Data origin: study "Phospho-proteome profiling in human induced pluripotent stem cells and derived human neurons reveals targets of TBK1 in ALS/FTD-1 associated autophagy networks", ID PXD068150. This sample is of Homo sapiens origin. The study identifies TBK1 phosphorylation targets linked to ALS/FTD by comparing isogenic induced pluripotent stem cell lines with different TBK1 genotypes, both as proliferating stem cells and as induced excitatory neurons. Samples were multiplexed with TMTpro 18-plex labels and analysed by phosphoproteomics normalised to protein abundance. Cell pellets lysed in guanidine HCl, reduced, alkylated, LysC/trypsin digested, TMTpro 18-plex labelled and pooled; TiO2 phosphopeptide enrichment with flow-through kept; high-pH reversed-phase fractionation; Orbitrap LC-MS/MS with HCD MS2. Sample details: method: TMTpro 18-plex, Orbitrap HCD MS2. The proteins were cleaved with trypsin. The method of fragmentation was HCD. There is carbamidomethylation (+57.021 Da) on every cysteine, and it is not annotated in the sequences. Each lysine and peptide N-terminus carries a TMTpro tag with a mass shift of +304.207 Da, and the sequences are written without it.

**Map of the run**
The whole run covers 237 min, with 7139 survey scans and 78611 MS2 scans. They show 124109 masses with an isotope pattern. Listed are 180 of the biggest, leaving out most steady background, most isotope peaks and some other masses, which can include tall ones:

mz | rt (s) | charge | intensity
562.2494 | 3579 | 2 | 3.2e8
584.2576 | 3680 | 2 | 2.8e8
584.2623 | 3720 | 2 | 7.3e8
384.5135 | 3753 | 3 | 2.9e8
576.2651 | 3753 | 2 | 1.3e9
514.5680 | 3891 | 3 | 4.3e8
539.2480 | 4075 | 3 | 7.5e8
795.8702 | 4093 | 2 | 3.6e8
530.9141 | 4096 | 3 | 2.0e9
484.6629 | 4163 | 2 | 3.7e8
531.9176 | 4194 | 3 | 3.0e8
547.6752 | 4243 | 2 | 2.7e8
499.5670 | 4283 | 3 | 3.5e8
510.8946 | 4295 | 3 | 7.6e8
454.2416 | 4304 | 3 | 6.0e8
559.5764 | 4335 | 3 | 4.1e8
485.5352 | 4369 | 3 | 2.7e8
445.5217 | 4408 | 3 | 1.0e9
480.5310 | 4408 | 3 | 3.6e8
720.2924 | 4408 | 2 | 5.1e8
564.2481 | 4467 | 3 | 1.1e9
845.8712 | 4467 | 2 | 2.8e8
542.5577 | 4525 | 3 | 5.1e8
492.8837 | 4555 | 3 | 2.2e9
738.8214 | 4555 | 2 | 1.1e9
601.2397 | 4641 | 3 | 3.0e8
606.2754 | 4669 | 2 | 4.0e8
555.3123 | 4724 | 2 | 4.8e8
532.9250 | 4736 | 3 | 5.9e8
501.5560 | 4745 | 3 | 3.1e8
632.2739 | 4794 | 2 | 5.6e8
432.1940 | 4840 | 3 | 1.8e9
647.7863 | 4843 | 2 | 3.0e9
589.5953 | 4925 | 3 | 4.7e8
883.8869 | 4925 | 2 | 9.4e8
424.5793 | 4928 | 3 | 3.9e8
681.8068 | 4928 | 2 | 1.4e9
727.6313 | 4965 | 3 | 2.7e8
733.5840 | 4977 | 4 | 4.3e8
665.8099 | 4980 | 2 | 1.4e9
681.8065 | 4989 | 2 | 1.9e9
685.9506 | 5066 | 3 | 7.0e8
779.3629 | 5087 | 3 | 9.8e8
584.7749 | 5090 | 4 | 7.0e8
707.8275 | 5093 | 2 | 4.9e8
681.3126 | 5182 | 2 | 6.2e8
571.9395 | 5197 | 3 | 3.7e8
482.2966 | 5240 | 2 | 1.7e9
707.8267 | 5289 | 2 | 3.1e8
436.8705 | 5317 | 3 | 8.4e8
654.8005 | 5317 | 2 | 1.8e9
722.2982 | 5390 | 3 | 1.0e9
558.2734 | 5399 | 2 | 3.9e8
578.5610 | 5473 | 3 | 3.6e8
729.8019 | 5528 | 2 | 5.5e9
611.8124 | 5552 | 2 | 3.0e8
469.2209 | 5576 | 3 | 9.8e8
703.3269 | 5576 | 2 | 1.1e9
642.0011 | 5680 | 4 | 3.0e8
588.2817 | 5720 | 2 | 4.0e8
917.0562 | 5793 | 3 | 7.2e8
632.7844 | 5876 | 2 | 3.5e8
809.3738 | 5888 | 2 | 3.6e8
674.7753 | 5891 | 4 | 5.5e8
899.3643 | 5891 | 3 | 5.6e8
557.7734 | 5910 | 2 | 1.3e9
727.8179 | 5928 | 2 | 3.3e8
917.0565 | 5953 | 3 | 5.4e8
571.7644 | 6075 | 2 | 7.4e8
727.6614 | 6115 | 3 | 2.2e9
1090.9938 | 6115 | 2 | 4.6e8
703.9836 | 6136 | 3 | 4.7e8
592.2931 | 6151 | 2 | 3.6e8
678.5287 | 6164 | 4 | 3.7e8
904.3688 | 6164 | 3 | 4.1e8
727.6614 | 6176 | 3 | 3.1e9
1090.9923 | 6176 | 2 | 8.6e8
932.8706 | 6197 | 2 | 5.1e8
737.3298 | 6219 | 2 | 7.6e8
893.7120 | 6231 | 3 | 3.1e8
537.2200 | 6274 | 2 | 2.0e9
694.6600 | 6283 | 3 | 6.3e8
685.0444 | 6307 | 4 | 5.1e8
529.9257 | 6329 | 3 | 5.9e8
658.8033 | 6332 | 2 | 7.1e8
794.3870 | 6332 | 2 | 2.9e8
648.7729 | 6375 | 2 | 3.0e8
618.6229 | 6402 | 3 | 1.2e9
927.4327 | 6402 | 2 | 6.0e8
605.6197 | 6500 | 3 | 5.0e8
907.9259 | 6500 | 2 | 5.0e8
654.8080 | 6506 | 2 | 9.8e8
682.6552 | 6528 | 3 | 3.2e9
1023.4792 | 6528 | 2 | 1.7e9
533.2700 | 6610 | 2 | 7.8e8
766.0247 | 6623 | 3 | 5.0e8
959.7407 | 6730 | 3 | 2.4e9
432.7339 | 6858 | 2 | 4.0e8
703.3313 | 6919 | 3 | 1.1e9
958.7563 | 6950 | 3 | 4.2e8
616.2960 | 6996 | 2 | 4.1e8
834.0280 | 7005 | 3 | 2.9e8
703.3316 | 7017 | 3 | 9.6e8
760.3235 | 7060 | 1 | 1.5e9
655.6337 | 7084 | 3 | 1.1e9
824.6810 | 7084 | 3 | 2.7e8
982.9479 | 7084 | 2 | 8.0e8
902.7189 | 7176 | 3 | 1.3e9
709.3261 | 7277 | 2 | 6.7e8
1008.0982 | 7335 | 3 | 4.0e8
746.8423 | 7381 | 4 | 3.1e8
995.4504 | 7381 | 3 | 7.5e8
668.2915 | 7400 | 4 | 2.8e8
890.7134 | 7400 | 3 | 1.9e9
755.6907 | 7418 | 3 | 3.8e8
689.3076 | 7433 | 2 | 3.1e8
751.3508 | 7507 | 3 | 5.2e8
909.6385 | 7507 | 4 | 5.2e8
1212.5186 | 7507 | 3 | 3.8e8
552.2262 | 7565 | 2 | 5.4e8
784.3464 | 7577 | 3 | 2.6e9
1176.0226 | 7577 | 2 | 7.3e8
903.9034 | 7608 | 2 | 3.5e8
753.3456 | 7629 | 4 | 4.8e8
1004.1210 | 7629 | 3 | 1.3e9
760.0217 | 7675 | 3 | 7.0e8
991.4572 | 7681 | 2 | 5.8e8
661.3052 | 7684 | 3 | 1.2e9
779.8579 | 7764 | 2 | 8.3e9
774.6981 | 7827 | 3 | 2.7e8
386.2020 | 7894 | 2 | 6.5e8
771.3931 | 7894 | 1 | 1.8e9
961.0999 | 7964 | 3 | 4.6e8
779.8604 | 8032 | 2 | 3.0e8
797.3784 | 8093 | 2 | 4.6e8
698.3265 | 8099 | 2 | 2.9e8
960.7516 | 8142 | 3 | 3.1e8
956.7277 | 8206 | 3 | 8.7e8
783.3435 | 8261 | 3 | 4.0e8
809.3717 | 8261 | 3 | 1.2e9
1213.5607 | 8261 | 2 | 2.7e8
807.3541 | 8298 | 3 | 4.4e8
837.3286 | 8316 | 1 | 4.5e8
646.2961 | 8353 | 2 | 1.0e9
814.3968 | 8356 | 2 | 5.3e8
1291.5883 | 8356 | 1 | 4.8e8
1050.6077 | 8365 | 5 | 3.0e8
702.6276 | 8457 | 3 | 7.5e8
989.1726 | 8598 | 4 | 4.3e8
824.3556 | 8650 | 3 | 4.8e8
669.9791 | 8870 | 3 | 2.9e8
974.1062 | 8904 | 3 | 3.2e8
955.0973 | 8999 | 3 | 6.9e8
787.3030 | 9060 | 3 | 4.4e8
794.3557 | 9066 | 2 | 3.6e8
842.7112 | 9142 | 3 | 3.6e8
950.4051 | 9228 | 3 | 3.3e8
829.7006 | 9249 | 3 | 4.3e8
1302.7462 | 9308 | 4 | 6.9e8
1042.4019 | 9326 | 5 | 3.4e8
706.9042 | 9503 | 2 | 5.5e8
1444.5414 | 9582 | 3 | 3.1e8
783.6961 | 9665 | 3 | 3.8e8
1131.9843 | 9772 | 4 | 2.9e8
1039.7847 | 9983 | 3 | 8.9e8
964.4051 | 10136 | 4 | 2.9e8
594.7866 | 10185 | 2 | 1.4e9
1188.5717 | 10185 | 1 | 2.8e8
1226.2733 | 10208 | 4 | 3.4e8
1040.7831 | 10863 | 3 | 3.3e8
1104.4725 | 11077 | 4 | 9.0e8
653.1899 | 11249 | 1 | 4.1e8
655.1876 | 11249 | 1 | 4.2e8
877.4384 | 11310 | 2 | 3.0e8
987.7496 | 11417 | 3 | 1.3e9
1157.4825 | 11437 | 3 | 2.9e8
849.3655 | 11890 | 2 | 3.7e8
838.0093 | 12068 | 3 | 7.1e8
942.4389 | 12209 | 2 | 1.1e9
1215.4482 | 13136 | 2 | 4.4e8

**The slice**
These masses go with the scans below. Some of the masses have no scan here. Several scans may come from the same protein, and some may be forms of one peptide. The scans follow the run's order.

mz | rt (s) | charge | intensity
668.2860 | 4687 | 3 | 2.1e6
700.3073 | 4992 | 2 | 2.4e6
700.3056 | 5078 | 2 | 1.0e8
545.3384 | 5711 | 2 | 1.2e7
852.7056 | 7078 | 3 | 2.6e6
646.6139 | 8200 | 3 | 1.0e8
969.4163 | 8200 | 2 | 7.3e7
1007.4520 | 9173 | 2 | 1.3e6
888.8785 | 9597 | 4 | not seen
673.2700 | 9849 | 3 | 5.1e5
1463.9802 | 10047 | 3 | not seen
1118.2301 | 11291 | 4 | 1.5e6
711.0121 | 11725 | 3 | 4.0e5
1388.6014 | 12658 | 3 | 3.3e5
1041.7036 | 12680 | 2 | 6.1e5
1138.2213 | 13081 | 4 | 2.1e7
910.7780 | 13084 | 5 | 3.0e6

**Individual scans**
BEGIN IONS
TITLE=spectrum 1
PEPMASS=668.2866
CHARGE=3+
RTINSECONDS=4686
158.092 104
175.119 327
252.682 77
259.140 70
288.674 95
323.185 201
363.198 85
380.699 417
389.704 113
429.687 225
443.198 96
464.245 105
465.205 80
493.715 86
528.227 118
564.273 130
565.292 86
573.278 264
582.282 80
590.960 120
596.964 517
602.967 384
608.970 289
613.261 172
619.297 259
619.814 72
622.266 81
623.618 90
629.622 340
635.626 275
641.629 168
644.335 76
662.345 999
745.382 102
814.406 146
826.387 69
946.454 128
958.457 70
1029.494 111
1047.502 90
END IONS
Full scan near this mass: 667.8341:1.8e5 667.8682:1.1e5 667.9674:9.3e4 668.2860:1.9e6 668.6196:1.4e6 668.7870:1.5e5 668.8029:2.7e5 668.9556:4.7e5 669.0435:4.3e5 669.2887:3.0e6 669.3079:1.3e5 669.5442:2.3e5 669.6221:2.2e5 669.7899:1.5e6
Top candidate: RDS(+79.97)DAGSST(+79.97)PTTSTR (more likely than not, 65%) or RDS(+79.97)DAGS(+79.97)STPTTSTR (less likely, 30%) or RDS(+79.97)DAGSS(+79.97)TPTTSTR (less likely, 5%)
Protein: SWI/SNF-related matrix-associated actin-dependent regulator of chromatin subfamily A member 4 (SMARCA4, P51532)
Labelled peaks (first sequence): 158.092 -> y(1)-NH3; 175.119 -> y(1); 259.140 -> y(2)-NH3; 288.674 -> b(2)++; 323.185 -> b(3)-H3PO4++; 363.198 -> y(3); 380.699 -> b(4)-H3PO4++; 429.687 -> b(4)++; 464.245 -> y(4); 465.205 -> b(5)++; 493.715 -> b(6)++; 528.227 -> b(7)-H2O++; 565.292 -> y(5); 622.266 -> b(9)-H3PO4++; 635.626 -> precursor-H3PO4+++; 644.335 -> y(6)-H2O; 662.345 -> y(6); 745.382 -> y(7)-H3PO4; 1047.502 -> y(11)-H3PO4

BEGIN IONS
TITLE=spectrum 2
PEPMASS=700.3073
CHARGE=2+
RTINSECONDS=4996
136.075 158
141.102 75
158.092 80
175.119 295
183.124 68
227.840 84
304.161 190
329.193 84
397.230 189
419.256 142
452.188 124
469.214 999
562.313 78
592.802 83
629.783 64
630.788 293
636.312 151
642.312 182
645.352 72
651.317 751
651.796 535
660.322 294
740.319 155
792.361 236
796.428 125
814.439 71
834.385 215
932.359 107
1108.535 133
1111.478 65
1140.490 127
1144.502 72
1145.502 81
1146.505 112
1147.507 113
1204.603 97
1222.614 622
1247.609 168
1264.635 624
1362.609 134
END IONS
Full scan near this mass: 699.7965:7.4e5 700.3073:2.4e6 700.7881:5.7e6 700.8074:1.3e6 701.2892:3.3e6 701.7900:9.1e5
Top candidate: S(+79.97)STGSYEER (about even, 40%) or SS(+79.97)TGSYEER (less likely, 25%) or SST(+79.97)GSYEER (less likely, 25%)
Protein: Fasciculation and elongation protein zeta-2 (FEZ2, Q9UHY8)
Labelled peaks (first sequence): 136.075 -> Y immonium; 158.092 -> y(1)-NH3; 175.119 -> y(1); 304.161 -> y(2); 562.313 -> b(3)-H3PO4; 651.317 -> precursor-H3PO4++; 740.319 -> y(6)

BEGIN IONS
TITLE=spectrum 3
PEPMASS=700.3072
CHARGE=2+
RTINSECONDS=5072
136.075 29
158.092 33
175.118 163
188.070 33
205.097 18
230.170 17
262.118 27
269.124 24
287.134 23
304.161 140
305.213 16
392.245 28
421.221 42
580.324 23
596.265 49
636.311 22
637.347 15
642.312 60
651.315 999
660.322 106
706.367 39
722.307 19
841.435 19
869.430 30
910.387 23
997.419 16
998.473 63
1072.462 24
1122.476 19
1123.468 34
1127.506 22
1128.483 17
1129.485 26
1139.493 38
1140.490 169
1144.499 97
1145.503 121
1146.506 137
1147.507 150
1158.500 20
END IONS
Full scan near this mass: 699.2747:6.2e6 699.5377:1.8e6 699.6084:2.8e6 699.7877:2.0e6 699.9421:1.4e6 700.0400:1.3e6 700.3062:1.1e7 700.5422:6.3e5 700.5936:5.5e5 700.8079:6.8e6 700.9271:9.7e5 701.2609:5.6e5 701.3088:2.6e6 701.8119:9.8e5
Top candidate: SSTGS(+79.97)YEER (almost certain, 99%)
Protein: Fasciculation and elongation protein zeta-2 (FEZ2, Q9UHY8)
Labelled peaks: 136.075 -> Y immonium; 158.092 -> y(1)-NH3; 175.118 -> y(1); 287.134 -> y(2)-NH3; 304.161 -> y(2); 305.213 -> whole tag; 392.245 -> b(1); 580.324 -> b(3); 596.265 -> y(4); 637.347 -> b(4); 651.315 -> precursor-H3PO4++; 706.367 -> b(5)-H3PO4; 722.307 -> y(6)-H3PO4; 869.430 -> b(6)-H3PO4; 910.387 -> y(8)-H3PO4; 998.473 -> b(7)-H3PO4; 1127.506 -> b(8)-H3PO4

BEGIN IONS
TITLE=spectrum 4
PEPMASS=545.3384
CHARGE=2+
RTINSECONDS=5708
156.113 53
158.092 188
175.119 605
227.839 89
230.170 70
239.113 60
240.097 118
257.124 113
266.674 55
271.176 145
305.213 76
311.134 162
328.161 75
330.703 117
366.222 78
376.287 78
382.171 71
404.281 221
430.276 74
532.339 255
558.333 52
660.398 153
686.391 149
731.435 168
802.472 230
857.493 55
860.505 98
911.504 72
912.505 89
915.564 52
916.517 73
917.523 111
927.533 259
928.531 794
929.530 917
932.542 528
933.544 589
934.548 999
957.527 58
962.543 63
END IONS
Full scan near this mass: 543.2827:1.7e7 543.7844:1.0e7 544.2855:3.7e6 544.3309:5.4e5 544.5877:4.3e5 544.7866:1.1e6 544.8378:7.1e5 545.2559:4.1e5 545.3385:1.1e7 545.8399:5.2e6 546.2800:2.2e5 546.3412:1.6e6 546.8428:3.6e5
Top candidate: VQQAALR (almost certain, 99%)
Protein: Ribosome biogenesis protein NOP53 (NOP53, Q9NZM5)
Labelled peaks: 158.092 -> y(1)-NH3; 175.119 -> y(1); 271.176 -> y(2)-NH3; 305.213 -> whole tag; 328.161 -> internal QQA; 376.287 -> a(1); 404.281 -> b(1); 430.276 -> y(4); 532.339 -> b(2); 558.333 -> y(5); 660.398 -> b(3); 686.391 -> y(6); 731.435 -> b(4); 802.472 -> b(5)

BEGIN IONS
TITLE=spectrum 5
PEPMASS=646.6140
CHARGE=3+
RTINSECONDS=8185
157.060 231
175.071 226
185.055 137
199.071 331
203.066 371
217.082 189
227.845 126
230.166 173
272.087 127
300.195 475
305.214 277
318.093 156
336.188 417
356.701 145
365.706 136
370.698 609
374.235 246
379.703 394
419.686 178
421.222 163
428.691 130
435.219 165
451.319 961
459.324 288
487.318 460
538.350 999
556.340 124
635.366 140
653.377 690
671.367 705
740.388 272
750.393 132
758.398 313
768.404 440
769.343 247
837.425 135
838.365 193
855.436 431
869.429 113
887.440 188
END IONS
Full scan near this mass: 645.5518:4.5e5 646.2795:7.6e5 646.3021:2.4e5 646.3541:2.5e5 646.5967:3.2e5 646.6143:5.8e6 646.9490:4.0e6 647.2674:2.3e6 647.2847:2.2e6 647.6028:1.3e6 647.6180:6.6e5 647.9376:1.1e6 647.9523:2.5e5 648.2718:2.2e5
Top candidate: S(+79.97)LS(+79.97)DSESDDSK (highly likely, 85%) or S(+79.97)LSDS(+79.97)ESDDSK (less likely, 10%)
Protein: Chromobox protein homolog 3 (CBX3, Q13185)
Labelled peaks (first sequence): 305.214 -> whole tag; 318.093 -> internal SDD; 451.319 -> y(1); 487.318 -> b(2)-H3PO4; 538.350 -> y(2); 635.366 -> y(3)-H2O; 653.377 -> y(3); 750.393 -> y(4)-H2O; 768.404 -> y(4); 769.343 -> b(4)-H3PO4; 837.425 -> y(5)-H2O; 855.436 -> y(5)

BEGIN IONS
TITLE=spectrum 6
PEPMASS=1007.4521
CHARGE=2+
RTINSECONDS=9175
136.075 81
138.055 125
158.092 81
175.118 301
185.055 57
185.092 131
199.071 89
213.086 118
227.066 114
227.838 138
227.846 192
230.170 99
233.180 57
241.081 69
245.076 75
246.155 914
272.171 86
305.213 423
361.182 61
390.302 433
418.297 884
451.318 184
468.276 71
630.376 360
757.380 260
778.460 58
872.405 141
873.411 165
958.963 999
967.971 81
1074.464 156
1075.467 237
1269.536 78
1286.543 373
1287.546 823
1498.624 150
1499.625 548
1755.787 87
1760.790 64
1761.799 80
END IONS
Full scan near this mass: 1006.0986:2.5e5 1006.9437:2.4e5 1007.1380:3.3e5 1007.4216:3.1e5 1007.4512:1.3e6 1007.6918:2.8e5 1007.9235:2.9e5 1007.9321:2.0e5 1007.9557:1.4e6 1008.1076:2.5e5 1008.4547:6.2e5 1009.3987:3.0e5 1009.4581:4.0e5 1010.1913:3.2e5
Top candidate: IPDPDSDDVS(+79.97)EVDAR (almost certain, 98%)
Protein: SWI/SNF-related matrix-associated actin-dependent regulator of chromatin subfamily A member 4 (SMARCA4, P51532)
Labelled peaks: 158.092 -> y(1)-NH3; 175.118 -> y(1); 185.092 -> internal PD-CO; 213.086 -> internal PD; 246.155 -> y(2); 305.213 -> whole tag; 361.182 -> y(3); 390.302 -> a(1); 418.297 -> b(1); 630.376 -> b(3); 757.380 -> y(7)-H3PO4; 872.405 -> y(8)-H3PO4; 1074.464 -> y(10)-H3PO4; 1286.543 -> y(12)-H3PO4; 1498.624 -> y(14)-H3PO4

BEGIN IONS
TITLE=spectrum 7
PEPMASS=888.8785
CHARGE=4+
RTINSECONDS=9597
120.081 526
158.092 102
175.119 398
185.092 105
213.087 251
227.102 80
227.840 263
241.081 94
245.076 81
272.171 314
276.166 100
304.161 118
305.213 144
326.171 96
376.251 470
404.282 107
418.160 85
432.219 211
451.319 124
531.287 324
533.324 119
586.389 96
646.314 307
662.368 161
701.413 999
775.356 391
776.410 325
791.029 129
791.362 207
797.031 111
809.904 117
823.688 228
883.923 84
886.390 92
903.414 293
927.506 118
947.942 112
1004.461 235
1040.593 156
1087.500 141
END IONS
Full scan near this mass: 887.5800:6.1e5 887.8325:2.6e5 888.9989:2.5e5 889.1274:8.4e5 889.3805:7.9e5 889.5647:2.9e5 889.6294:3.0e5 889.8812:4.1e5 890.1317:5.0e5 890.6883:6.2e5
Top candidate: APLDPELHQES(+79.97)DM(+15.99)EFNNT(+79.97)TQEDVQER (highly likely, 90%) or APLDPELHQES(+79.97)DM(+15.99)EFNNTT(+79.97)QEDVQER (less likely, 5%)
Protein: Golgin subfamily B member 1 (GOLGB1, Q14789)
Labelled peaks (first sequence): 120.081 -> F immonium; 158.092 -> y(1)-NH3; 175.119 -> y(1); 185.092 -> internal DP-CO; 213.087 -> internal DP; 227.102 -> internal PE; 245.076 -> internal ED; 304.161 -> y(2); 305.213 -> whole tag; 326.171 -> internal PLD; 376.251 -> b(1); 432.219 -> y(3); 531.287 -> y(4); 586.389 -> b(3); 646.314 -> y(5); 701.413 -> b(4); 775.356 -> y(6); 809.904 -> b(12)-H3PO4++; 886.390 -> y(7)-NH3; 903.414 -> y(7); 927.506 -> b(6); 947.942 -> b(14)-H3PO4++; 1004.461 -> y(8); 1040.593 -> b(7); 1087.500 -> y(9)-H3PO4

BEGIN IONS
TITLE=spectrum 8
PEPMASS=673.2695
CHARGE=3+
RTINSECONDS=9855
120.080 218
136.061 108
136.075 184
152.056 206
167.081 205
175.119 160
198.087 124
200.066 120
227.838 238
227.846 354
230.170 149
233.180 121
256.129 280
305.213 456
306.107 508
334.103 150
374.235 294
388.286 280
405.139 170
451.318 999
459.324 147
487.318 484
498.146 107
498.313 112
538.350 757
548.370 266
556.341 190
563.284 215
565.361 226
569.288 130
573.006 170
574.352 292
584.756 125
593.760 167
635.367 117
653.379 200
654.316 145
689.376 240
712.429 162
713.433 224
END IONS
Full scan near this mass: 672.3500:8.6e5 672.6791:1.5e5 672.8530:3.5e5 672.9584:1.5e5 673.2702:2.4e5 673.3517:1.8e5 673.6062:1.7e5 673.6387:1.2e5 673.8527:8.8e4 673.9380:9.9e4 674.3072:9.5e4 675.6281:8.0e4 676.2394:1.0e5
Against scan 5, the neutral mass is about 79.97 Da heavier. Shared peaks include that scan's y(1), y(2) and y(3).
Top candidate: S(+79.97)LSDS(+79.97)ES(+79.97)DDSK (highly likely, 95%)
Protein: Chromobox protein homolog 3 (CBX3, Q13185)
Labelled peaks: 305.213 -> whole tag; 451.318 -> y(1); 487.318 -> b(2)-H3PO4; 538.350 -> y(2); 574.352 -> b(3)-H3PO4; 635.367 -> y(3)-H2O; 653.379 -> y(3); 654.316 -> b(3)-H2O; 689.376 -> b(4)-H3PO4

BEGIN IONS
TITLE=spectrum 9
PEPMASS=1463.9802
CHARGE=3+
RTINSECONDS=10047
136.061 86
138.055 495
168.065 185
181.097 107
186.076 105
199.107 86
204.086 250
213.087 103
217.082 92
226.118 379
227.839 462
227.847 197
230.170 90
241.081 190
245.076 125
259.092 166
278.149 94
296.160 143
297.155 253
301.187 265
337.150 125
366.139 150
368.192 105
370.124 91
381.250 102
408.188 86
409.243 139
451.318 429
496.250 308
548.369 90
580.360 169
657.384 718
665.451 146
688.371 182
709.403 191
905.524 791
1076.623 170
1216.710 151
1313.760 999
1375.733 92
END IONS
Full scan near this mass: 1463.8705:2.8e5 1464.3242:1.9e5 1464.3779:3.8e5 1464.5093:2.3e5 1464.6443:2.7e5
Top candidate: SDSEES(+79.97)GSEEEEEEEEEEQPQAAQPPTLPVEEK (less likely, 25%) or S(+79.97)DSEESGSEEEEEEEEEEQPQAAQPPTLPVEEK (less likely, 10%) or SDSEESGS(+79.97)EEEEEEEEEEQPQAAQPPTLPVEEK (less likely, 10%) or SDS(+79.97)EESGSEEEEEEEEEEQPQAAQPPTLPVEEK (less likely, 10%)
Protein: SWI/SNF-related matrix-associated actin-dependent regulator of chromatin subfamily A member 4 (SMARCA4, P51532), if the peptide is right
Labelled peaks (first sequence): 278.149 -> internal PPT-H2O; 296.160 -> internal PPT; 297.155 -> internal PQA; 368.192 -> internal PQAA; 409.243 -> internal PPTL; 451.318 -> y(1); 496.250 -> internal PQAAQ; 580.360 -> y(2); 657.384 -> y(9)++; 709.403 -> y(3); 905.524 -> y(5); 1216.710 -> y(8); 1313.760 -> y(9)

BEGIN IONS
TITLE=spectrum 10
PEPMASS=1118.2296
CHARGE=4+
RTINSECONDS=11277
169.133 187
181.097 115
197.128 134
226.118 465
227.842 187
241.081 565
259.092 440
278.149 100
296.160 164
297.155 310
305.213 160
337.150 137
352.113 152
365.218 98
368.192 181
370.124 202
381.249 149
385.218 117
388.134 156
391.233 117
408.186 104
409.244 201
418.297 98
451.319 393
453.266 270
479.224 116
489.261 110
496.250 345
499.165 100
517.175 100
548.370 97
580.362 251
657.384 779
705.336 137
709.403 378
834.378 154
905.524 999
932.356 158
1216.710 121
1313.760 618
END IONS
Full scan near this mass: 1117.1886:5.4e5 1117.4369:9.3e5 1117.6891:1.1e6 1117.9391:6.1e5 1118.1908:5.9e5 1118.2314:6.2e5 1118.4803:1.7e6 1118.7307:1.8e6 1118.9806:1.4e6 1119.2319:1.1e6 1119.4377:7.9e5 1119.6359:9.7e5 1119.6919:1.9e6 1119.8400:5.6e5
Top candidate: SDS(+79.97)EES(+79.97)GSEEEEEEEEEEQPQAAQPPTLPVEEK (less likely, 25%) or SDS(+79.97)EESGS(+79.97)EEEEEEEEEEQPQAAQPPTLPVEEK (less likely, 20%) or S(+79.97)DSEES(+79.97)GSEEEEEEEEEEQPQAAQPPTLPVEEK (less likely, 20%) or S(+79.97)DSEESGS(+79.97)EEEEEEEEEEQPQAAQPPTLPVEEK (less likely, 20%)
Protein: SWI/SNF-related matrix-associated actin-dependent regulator of chromatin subfamily A member 4 (SMARCA4, P51532)
Labelled peaks (first sequence): 169.133 -> internal PV-CO; 197.128 -> internal PV; 226.118 -> internal QP; 241.081 -> internal EE-H2O; 259.092 -> internal EE; 278.149 -> internal PPT-H2O; 296.160 -> internal PPT; 297.155 -> internal PQA; 305.213 -> whole tag; 368.192 -> internal PQAA; 370.124 -> internal EEE-H2O; 388.134 -> internal EEE; 409.244 -> internal PPTL; 451.319 -> y(1); 453.266 -> y(5)++; 489.261 -> b(2)-H2O; 496.250 -> internal PQAAQ; 517.175 -> internal EEEE; 580.362 -> y(2); 657.384 -> y(9)++; 705.336 -> b(4)-H3PO4; 709.403 -> y(3); 834.378 -> b(5)-H3PO4; 905.524 -> y(5); 932.356 -> b(5); 1216.710 -> y(8); 1313.760 -> y(9)

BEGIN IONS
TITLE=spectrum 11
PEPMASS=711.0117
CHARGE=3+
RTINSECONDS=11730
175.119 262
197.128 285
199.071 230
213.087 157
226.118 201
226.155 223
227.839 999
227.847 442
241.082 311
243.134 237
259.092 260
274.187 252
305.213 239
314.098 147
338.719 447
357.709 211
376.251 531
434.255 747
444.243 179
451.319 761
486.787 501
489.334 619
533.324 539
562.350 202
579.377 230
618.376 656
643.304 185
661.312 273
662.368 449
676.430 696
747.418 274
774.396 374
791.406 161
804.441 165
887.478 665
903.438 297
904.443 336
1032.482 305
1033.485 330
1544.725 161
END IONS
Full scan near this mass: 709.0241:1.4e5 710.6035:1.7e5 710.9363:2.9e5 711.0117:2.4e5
Top candidate: AIEEGT(+79.97)LEEIEEEVR isolated at M+1 (almost certain, 99%)
Protein: SWI/SNF-related matrix-associated actin-dependent regulator of chromatin subfamily A member 4 (SMARCA4, P51532)
Labelled peaks: 175.119 -> y(1); 274.187 -> y(2); 305.213 -> whole tag; 376.251 -> b(1); 489.334 -> b(2); 618.376 -> b(3); 643.304 -> y(5)-H2O; 661.312 -> y(5); 747.418 -> b(4); 774.396 -> y(6); 804.441 -> b(5); 887.478 -> b(6)-H3PO4; 903.438 -> y(7); 904.443 -> y(7) iso1; 1032.482 -> y(8); 1033.485 -> y(8) iso1

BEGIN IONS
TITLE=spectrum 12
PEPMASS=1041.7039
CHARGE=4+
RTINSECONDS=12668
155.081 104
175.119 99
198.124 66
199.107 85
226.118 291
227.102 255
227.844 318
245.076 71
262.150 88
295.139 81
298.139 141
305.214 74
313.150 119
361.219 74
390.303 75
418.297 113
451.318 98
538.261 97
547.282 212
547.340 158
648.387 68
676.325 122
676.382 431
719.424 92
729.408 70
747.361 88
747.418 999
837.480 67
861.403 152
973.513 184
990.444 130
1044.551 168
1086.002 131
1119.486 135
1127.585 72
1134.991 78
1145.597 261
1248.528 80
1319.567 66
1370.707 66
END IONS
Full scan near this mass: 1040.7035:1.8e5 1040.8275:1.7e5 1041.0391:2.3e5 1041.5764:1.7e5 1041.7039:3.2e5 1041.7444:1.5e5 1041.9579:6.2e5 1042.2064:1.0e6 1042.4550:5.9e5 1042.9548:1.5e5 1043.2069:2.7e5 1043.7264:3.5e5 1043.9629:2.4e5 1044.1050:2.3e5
Top candidate: IEEAPEATPQPS(+79.97)QPGPSS(+79.97)PIS(+79.97)LSAEEENAEGEVSR (less likely, 15%) or IEEAPEATPQPS(+79.97)QPGPSS(+79.97)PISLS(+79.97)AEEENAEGEVSR (less likely, 15%) or IEEAPEATPQPSQPGPS(+79.97)S(+79.97)PIS(+79.97)LSAEEENAEGEVSR (less likely, 15%) or IEEAPEATPQPS(+79.97)QPGPS(+79.97)S(+79.97)PISLSAEEENAEGEVSR (less likely, 15%)
Protein: SWI/SNF-related matrix-associated actin-dependent regulator of chromatin subfamily A containing DEAD/H box 1 (SMARCAD1, Q9H4L7), if the peptide is right
Labelled peaks (first sequence): 155.081 -> internal PG; 175.119 -> y(1); 198.124 -> internal PQ-CO; 199.107 -> internal TP; 226.118 -> internal PQ; 227.102 -> internal PE; 262.150 -> y(2); 298.139 -> internal EAP; 305.214 -> whole tag; 361.219 -> y(3); 390.303 -> a(1); 418.297 -> b(1); 547.282 -> y(5); 547.340 -> b(2); 648.387 -> a(3); 676.325 -> y(6); 676.382 -> b(3); 719.424 -> a(4); 729.408 -> b(4)-H2O; 747.361 -> y(7); 747.418 -> b(4); 861.403 -> y(8); 973.513 -> b(6); 990.444 -> y(9); 1044.551 -> b(7); 1119.486 -> y(10); 1127.585 -> b(8)-H2O; 1145.597 -> b(8); 1248.528 -> y(11); 1319.567 -> y(12); 1370.707 -> b(10)

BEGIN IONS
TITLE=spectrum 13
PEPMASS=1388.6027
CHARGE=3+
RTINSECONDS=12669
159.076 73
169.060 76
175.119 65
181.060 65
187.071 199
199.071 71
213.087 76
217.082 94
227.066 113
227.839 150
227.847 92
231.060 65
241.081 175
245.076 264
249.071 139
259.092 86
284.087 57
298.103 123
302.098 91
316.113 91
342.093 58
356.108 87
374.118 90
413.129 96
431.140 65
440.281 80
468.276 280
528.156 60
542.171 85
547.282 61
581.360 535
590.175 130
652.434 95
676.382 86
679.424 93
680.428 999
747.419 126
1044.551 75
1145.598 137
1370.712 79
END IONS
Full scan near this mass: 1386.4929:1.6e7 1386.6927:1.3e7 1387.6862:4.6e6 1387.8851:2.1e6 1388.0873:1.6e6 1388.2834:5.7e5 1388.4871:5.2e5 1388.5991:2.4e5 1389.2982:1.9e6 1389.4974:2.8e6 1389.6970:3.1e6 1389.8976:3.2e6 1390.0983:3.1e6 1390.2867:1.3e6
Top candidate: IEEAPEATPQPS(+79.97)QPGPSS(+79.97)PISLS(+79.97)AEEENAEGEVSR (less likely, 10%) or IEEAPEATPQPS(+79.97)QPGPSS(+79.97)PIS(+79.97)LSAEEENAEGEVSR (less likely, 10%) or IEEAPEATPQPSQPGPS(+79.97)S(+79.97)PISLS(+79.97)AEEENAEGEVSR (less likely, 5%) or IEEAPEATPQPSQPGPSS(+79.97)PIS(+79.97)LS(+79.97)AEEENAEGEVSR (less likely, 5%)
Protein: SWI/SNF-related matrix-associated actin-dependent regulator of chromatin subfamily A containing DEAD/H box 1 (SMARCAD1, Q9H4L7), if the peptide is right
Labelled peaks (first sequence): 175.119 -> y(1); 547.282 -> y(5); 676.382 -> b(3); 747.419 -> b(4); 1044.551 -> b(7); 1145.598 -> b(8); 1370.712 -> b(10)

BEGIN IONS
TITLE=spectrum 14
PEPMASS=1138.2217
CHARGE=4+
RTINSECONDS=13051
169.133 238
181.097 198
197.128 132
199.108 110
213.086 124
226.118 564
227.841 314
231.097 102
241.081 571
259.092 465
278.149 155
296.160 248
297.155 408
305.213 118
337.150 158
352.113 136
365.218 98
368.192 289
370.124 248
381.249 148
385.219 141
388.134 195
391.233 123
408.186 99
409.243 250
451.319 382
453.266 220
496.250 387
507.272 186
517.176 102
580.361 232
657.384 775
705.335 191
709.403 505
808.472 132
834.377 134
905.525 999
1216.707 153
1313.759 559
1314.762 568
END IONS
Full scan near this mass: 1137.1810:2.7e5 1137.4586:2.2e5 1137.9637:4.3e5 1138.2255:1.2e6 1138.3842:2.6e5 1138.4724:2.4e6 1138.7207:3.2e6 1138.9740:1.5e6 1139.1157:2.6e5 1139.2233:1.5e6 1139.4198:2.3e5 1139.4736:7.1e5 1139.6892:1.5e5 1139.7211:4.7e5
Top candidate: SDS(+79.97)EES(+79.97)GS(+79.97)EEEEEEEEEEQPQAAQPPTLPVEEK (highly likely, 85%)
Protein: SWI/SNF-related matrix-associated actin-dependent regulator of chromatin subfamily A member 4 (SMARCA4, P51532)
Labelled peaks: 169.133 -> internal PV-CO; 181.097 -> internal PT-H2O; 197.128 -> internal PV; 199.108 -> internal PT; 226.118 -> internal QP; 231.097 -> internal EE-CO; 241.081 -> internal EE-H2O; 259.092 -> internal EE; 278.149 -> internal PPT-H2O; 296.160 -> internal PPT; 297.155 -> internal PQA; 305.213 -> whole tag; 368.192 -> internal PQAA; 370.124 -> internal EEE-H2O; 388.134 -> internal EEE; 409.243 -> internal PPTL; 451.319 -> y(1); 453.266 -> y(5)++; 496.250 -> internal PQAAQ; 507.272 -> b(2); 517.176 -> internal EEEE; 580.361 -> y(2); 657.384 -> y(9)++; 705.335 -> b(4)-H3PO4; 709.403 -> y(3); 808.472 -> y(4); 834.377 -> b(5)-H3PO4; 905.525 -> y(5); 1216.707 -> y(8); 1313.759 -> y(9); 1314.762 -> y(9) iso1

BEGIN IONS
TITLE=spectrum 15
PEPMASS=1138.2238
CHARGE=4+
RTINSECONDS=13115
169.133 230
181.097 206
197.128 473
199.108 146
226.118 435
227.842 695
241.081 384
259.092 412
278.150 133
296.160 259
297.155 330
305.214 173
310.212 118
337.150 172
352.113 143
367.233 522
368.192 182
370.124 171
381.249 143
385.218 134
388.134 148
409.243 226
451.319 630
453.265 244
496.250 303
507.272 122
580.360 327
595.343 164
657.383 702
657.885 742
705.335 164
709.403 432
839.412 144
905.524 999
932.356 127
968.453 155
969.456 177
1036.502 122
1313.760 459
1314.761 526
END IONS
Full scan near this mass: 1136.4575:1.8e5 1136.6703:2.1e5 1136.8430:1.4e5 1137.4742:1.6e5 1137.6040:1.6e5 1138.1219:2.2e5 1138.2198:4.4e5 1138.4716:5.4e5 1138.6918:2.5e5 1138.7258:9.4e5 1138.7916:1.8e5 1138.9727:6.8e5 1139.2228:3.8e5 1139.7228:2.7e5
The same precursor as scan 14. The peaks in common include scan 14's b(2), y(1), y(2), y(3), y(5), y(5)++, y(9) and y(9)++.
Top candidate: SDS(+79.97)EES(+79.97)GS(+79.97)EEEEEEEEEEQPQAAQPPTLPVEEK (highly likely, 85%)
Protein: SWI/SNF-related matrix-associated actin-dependent regulator of chromatin subfamily A member 4 (SMARCA4, P51532)
Labelled peaks: 278.150 -> internal PPT-H2O; 296.160 -> internal PPT; 297.155 -> internal PQA; 305.214 -> whole tag; 310.212 -> internal LPV; 368.192 -> internal PQAA; 370.124 -> internal EEE-H2O; 388.134 -> internal EEE; 409.243 -> internal PPTL; 451.319 -> y(1); 453.265 -> y(5)++; 496.250 -> internal PQAAQ; 507.272 -> b(2); 580.360 -> y(2); 657.383 -> y(9)++; 657.885 -> y(9)++ iso1; 705.335 -> b(4)-H3PO4; 709.403 -> y(3); 905.524 -> y(5); 932.356 -> b(5); 1313.760 -> y(9); 1314.761 -> y(9) iso1

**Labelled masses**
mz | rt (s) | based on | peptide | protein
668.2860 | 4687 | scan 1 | RDS(+79.97)DAGSST(+79.97)PTTSTR (site uncertain) | SMARCA4
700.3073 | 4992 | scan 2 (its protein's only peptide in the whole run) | S(+79.97)STGSYEER (site uncertain) | FEZ2 (rests on one peptide)
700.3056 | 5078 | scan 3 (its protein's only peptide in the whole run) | SSTGS(+79.97)YEER | FEZ2 (rests on one peptide)
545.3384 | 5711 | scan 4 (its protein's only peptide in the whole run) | VQQAALR | NOP53 (rests on one peptide)
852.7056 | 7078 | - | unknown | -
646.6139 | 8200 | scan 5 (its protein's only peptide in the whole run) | S(+79.97)LS(+79.97)DSESDDSK (site uncertain) | CBX3 (rests on one peptide)
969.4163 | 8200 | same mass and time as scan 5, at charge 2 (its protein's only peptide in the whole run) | S(+79.97)LS(+79.97)DSESDDSK (site uncertain) | CBX3 (rests on one peptide)
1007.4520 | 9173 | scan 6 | IPDPDSDDVS(+79.97)EVDAR | SMARCA4
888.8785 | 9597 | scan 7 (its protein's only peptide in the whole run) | APLDPELHQES(+79.97)DM(+15.99)EFNNT(+79.97)TQEDVQER (site uncertain) | GOLGB1 (rests on one peptide)
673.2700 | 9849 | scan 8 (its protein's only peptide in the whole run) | S(+79.97)LSDS(+79.97)ES(+79.97)DDSK | CBX3 (rests on one peptide)
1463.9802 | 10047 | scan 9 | SDSEES(+79.97)GSEEEEEEEEEEQPQAAQPPTLPVEEK (only a guess) | SMARCA4, if the peptide is right
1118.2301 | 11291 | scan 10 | SDS(+79.97)EES(+79.97)GSEEEEEEEEEEQPQAAQPPTLPVEEK (site uncertain) | SMARCA4
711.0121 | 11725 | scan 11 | AIEEGT(+79.97)LEEIEEEVR isolated at M+1 | SMARCA4
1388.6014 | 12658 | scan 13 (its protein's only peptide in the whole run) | IEEAPEATPQPS(+79.97)QPGPSS(+79.97)PISLS(+79.97)AEEENAEGEVSR (only a guess) | SMARCAD1, if the peptide is right (rests on one peptide)
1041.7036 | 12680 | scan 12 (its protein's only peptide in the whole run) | IEEAPEATPQPS(+79.97)QPGPSS(+79.97)PIS(+79.97)LSAEEENAEGEVSR (only a guess) | SMARCAD1, if the peptide is right (rests on one peptide)
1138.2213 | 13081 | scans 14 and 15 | SDS(+79.97)EES(+79.97)GS(+79.97)EEEEEEEEEEQPQAAQPPTLPVEEK | SMARCA4
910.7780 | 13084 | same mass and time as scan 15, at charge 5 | SDS(+79.97)EES(+79.97)GS(+79.97)EEEEEEEEEEQPQAAQPPTLPVEEK | SMARCA4

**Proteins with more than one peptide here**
- Scans 1, 6, 10, 11, 14 and 15: 4 peptides of SWI/SNF-related matrix-associated actin-dependent regulator of chromatin subfamily A member 4 (SMARCA4, P51532). These scans cover residues 655-687, 690-704, 1391-1405 and 1415-1429 of its 1647 residues. Scan 9 may belong here too.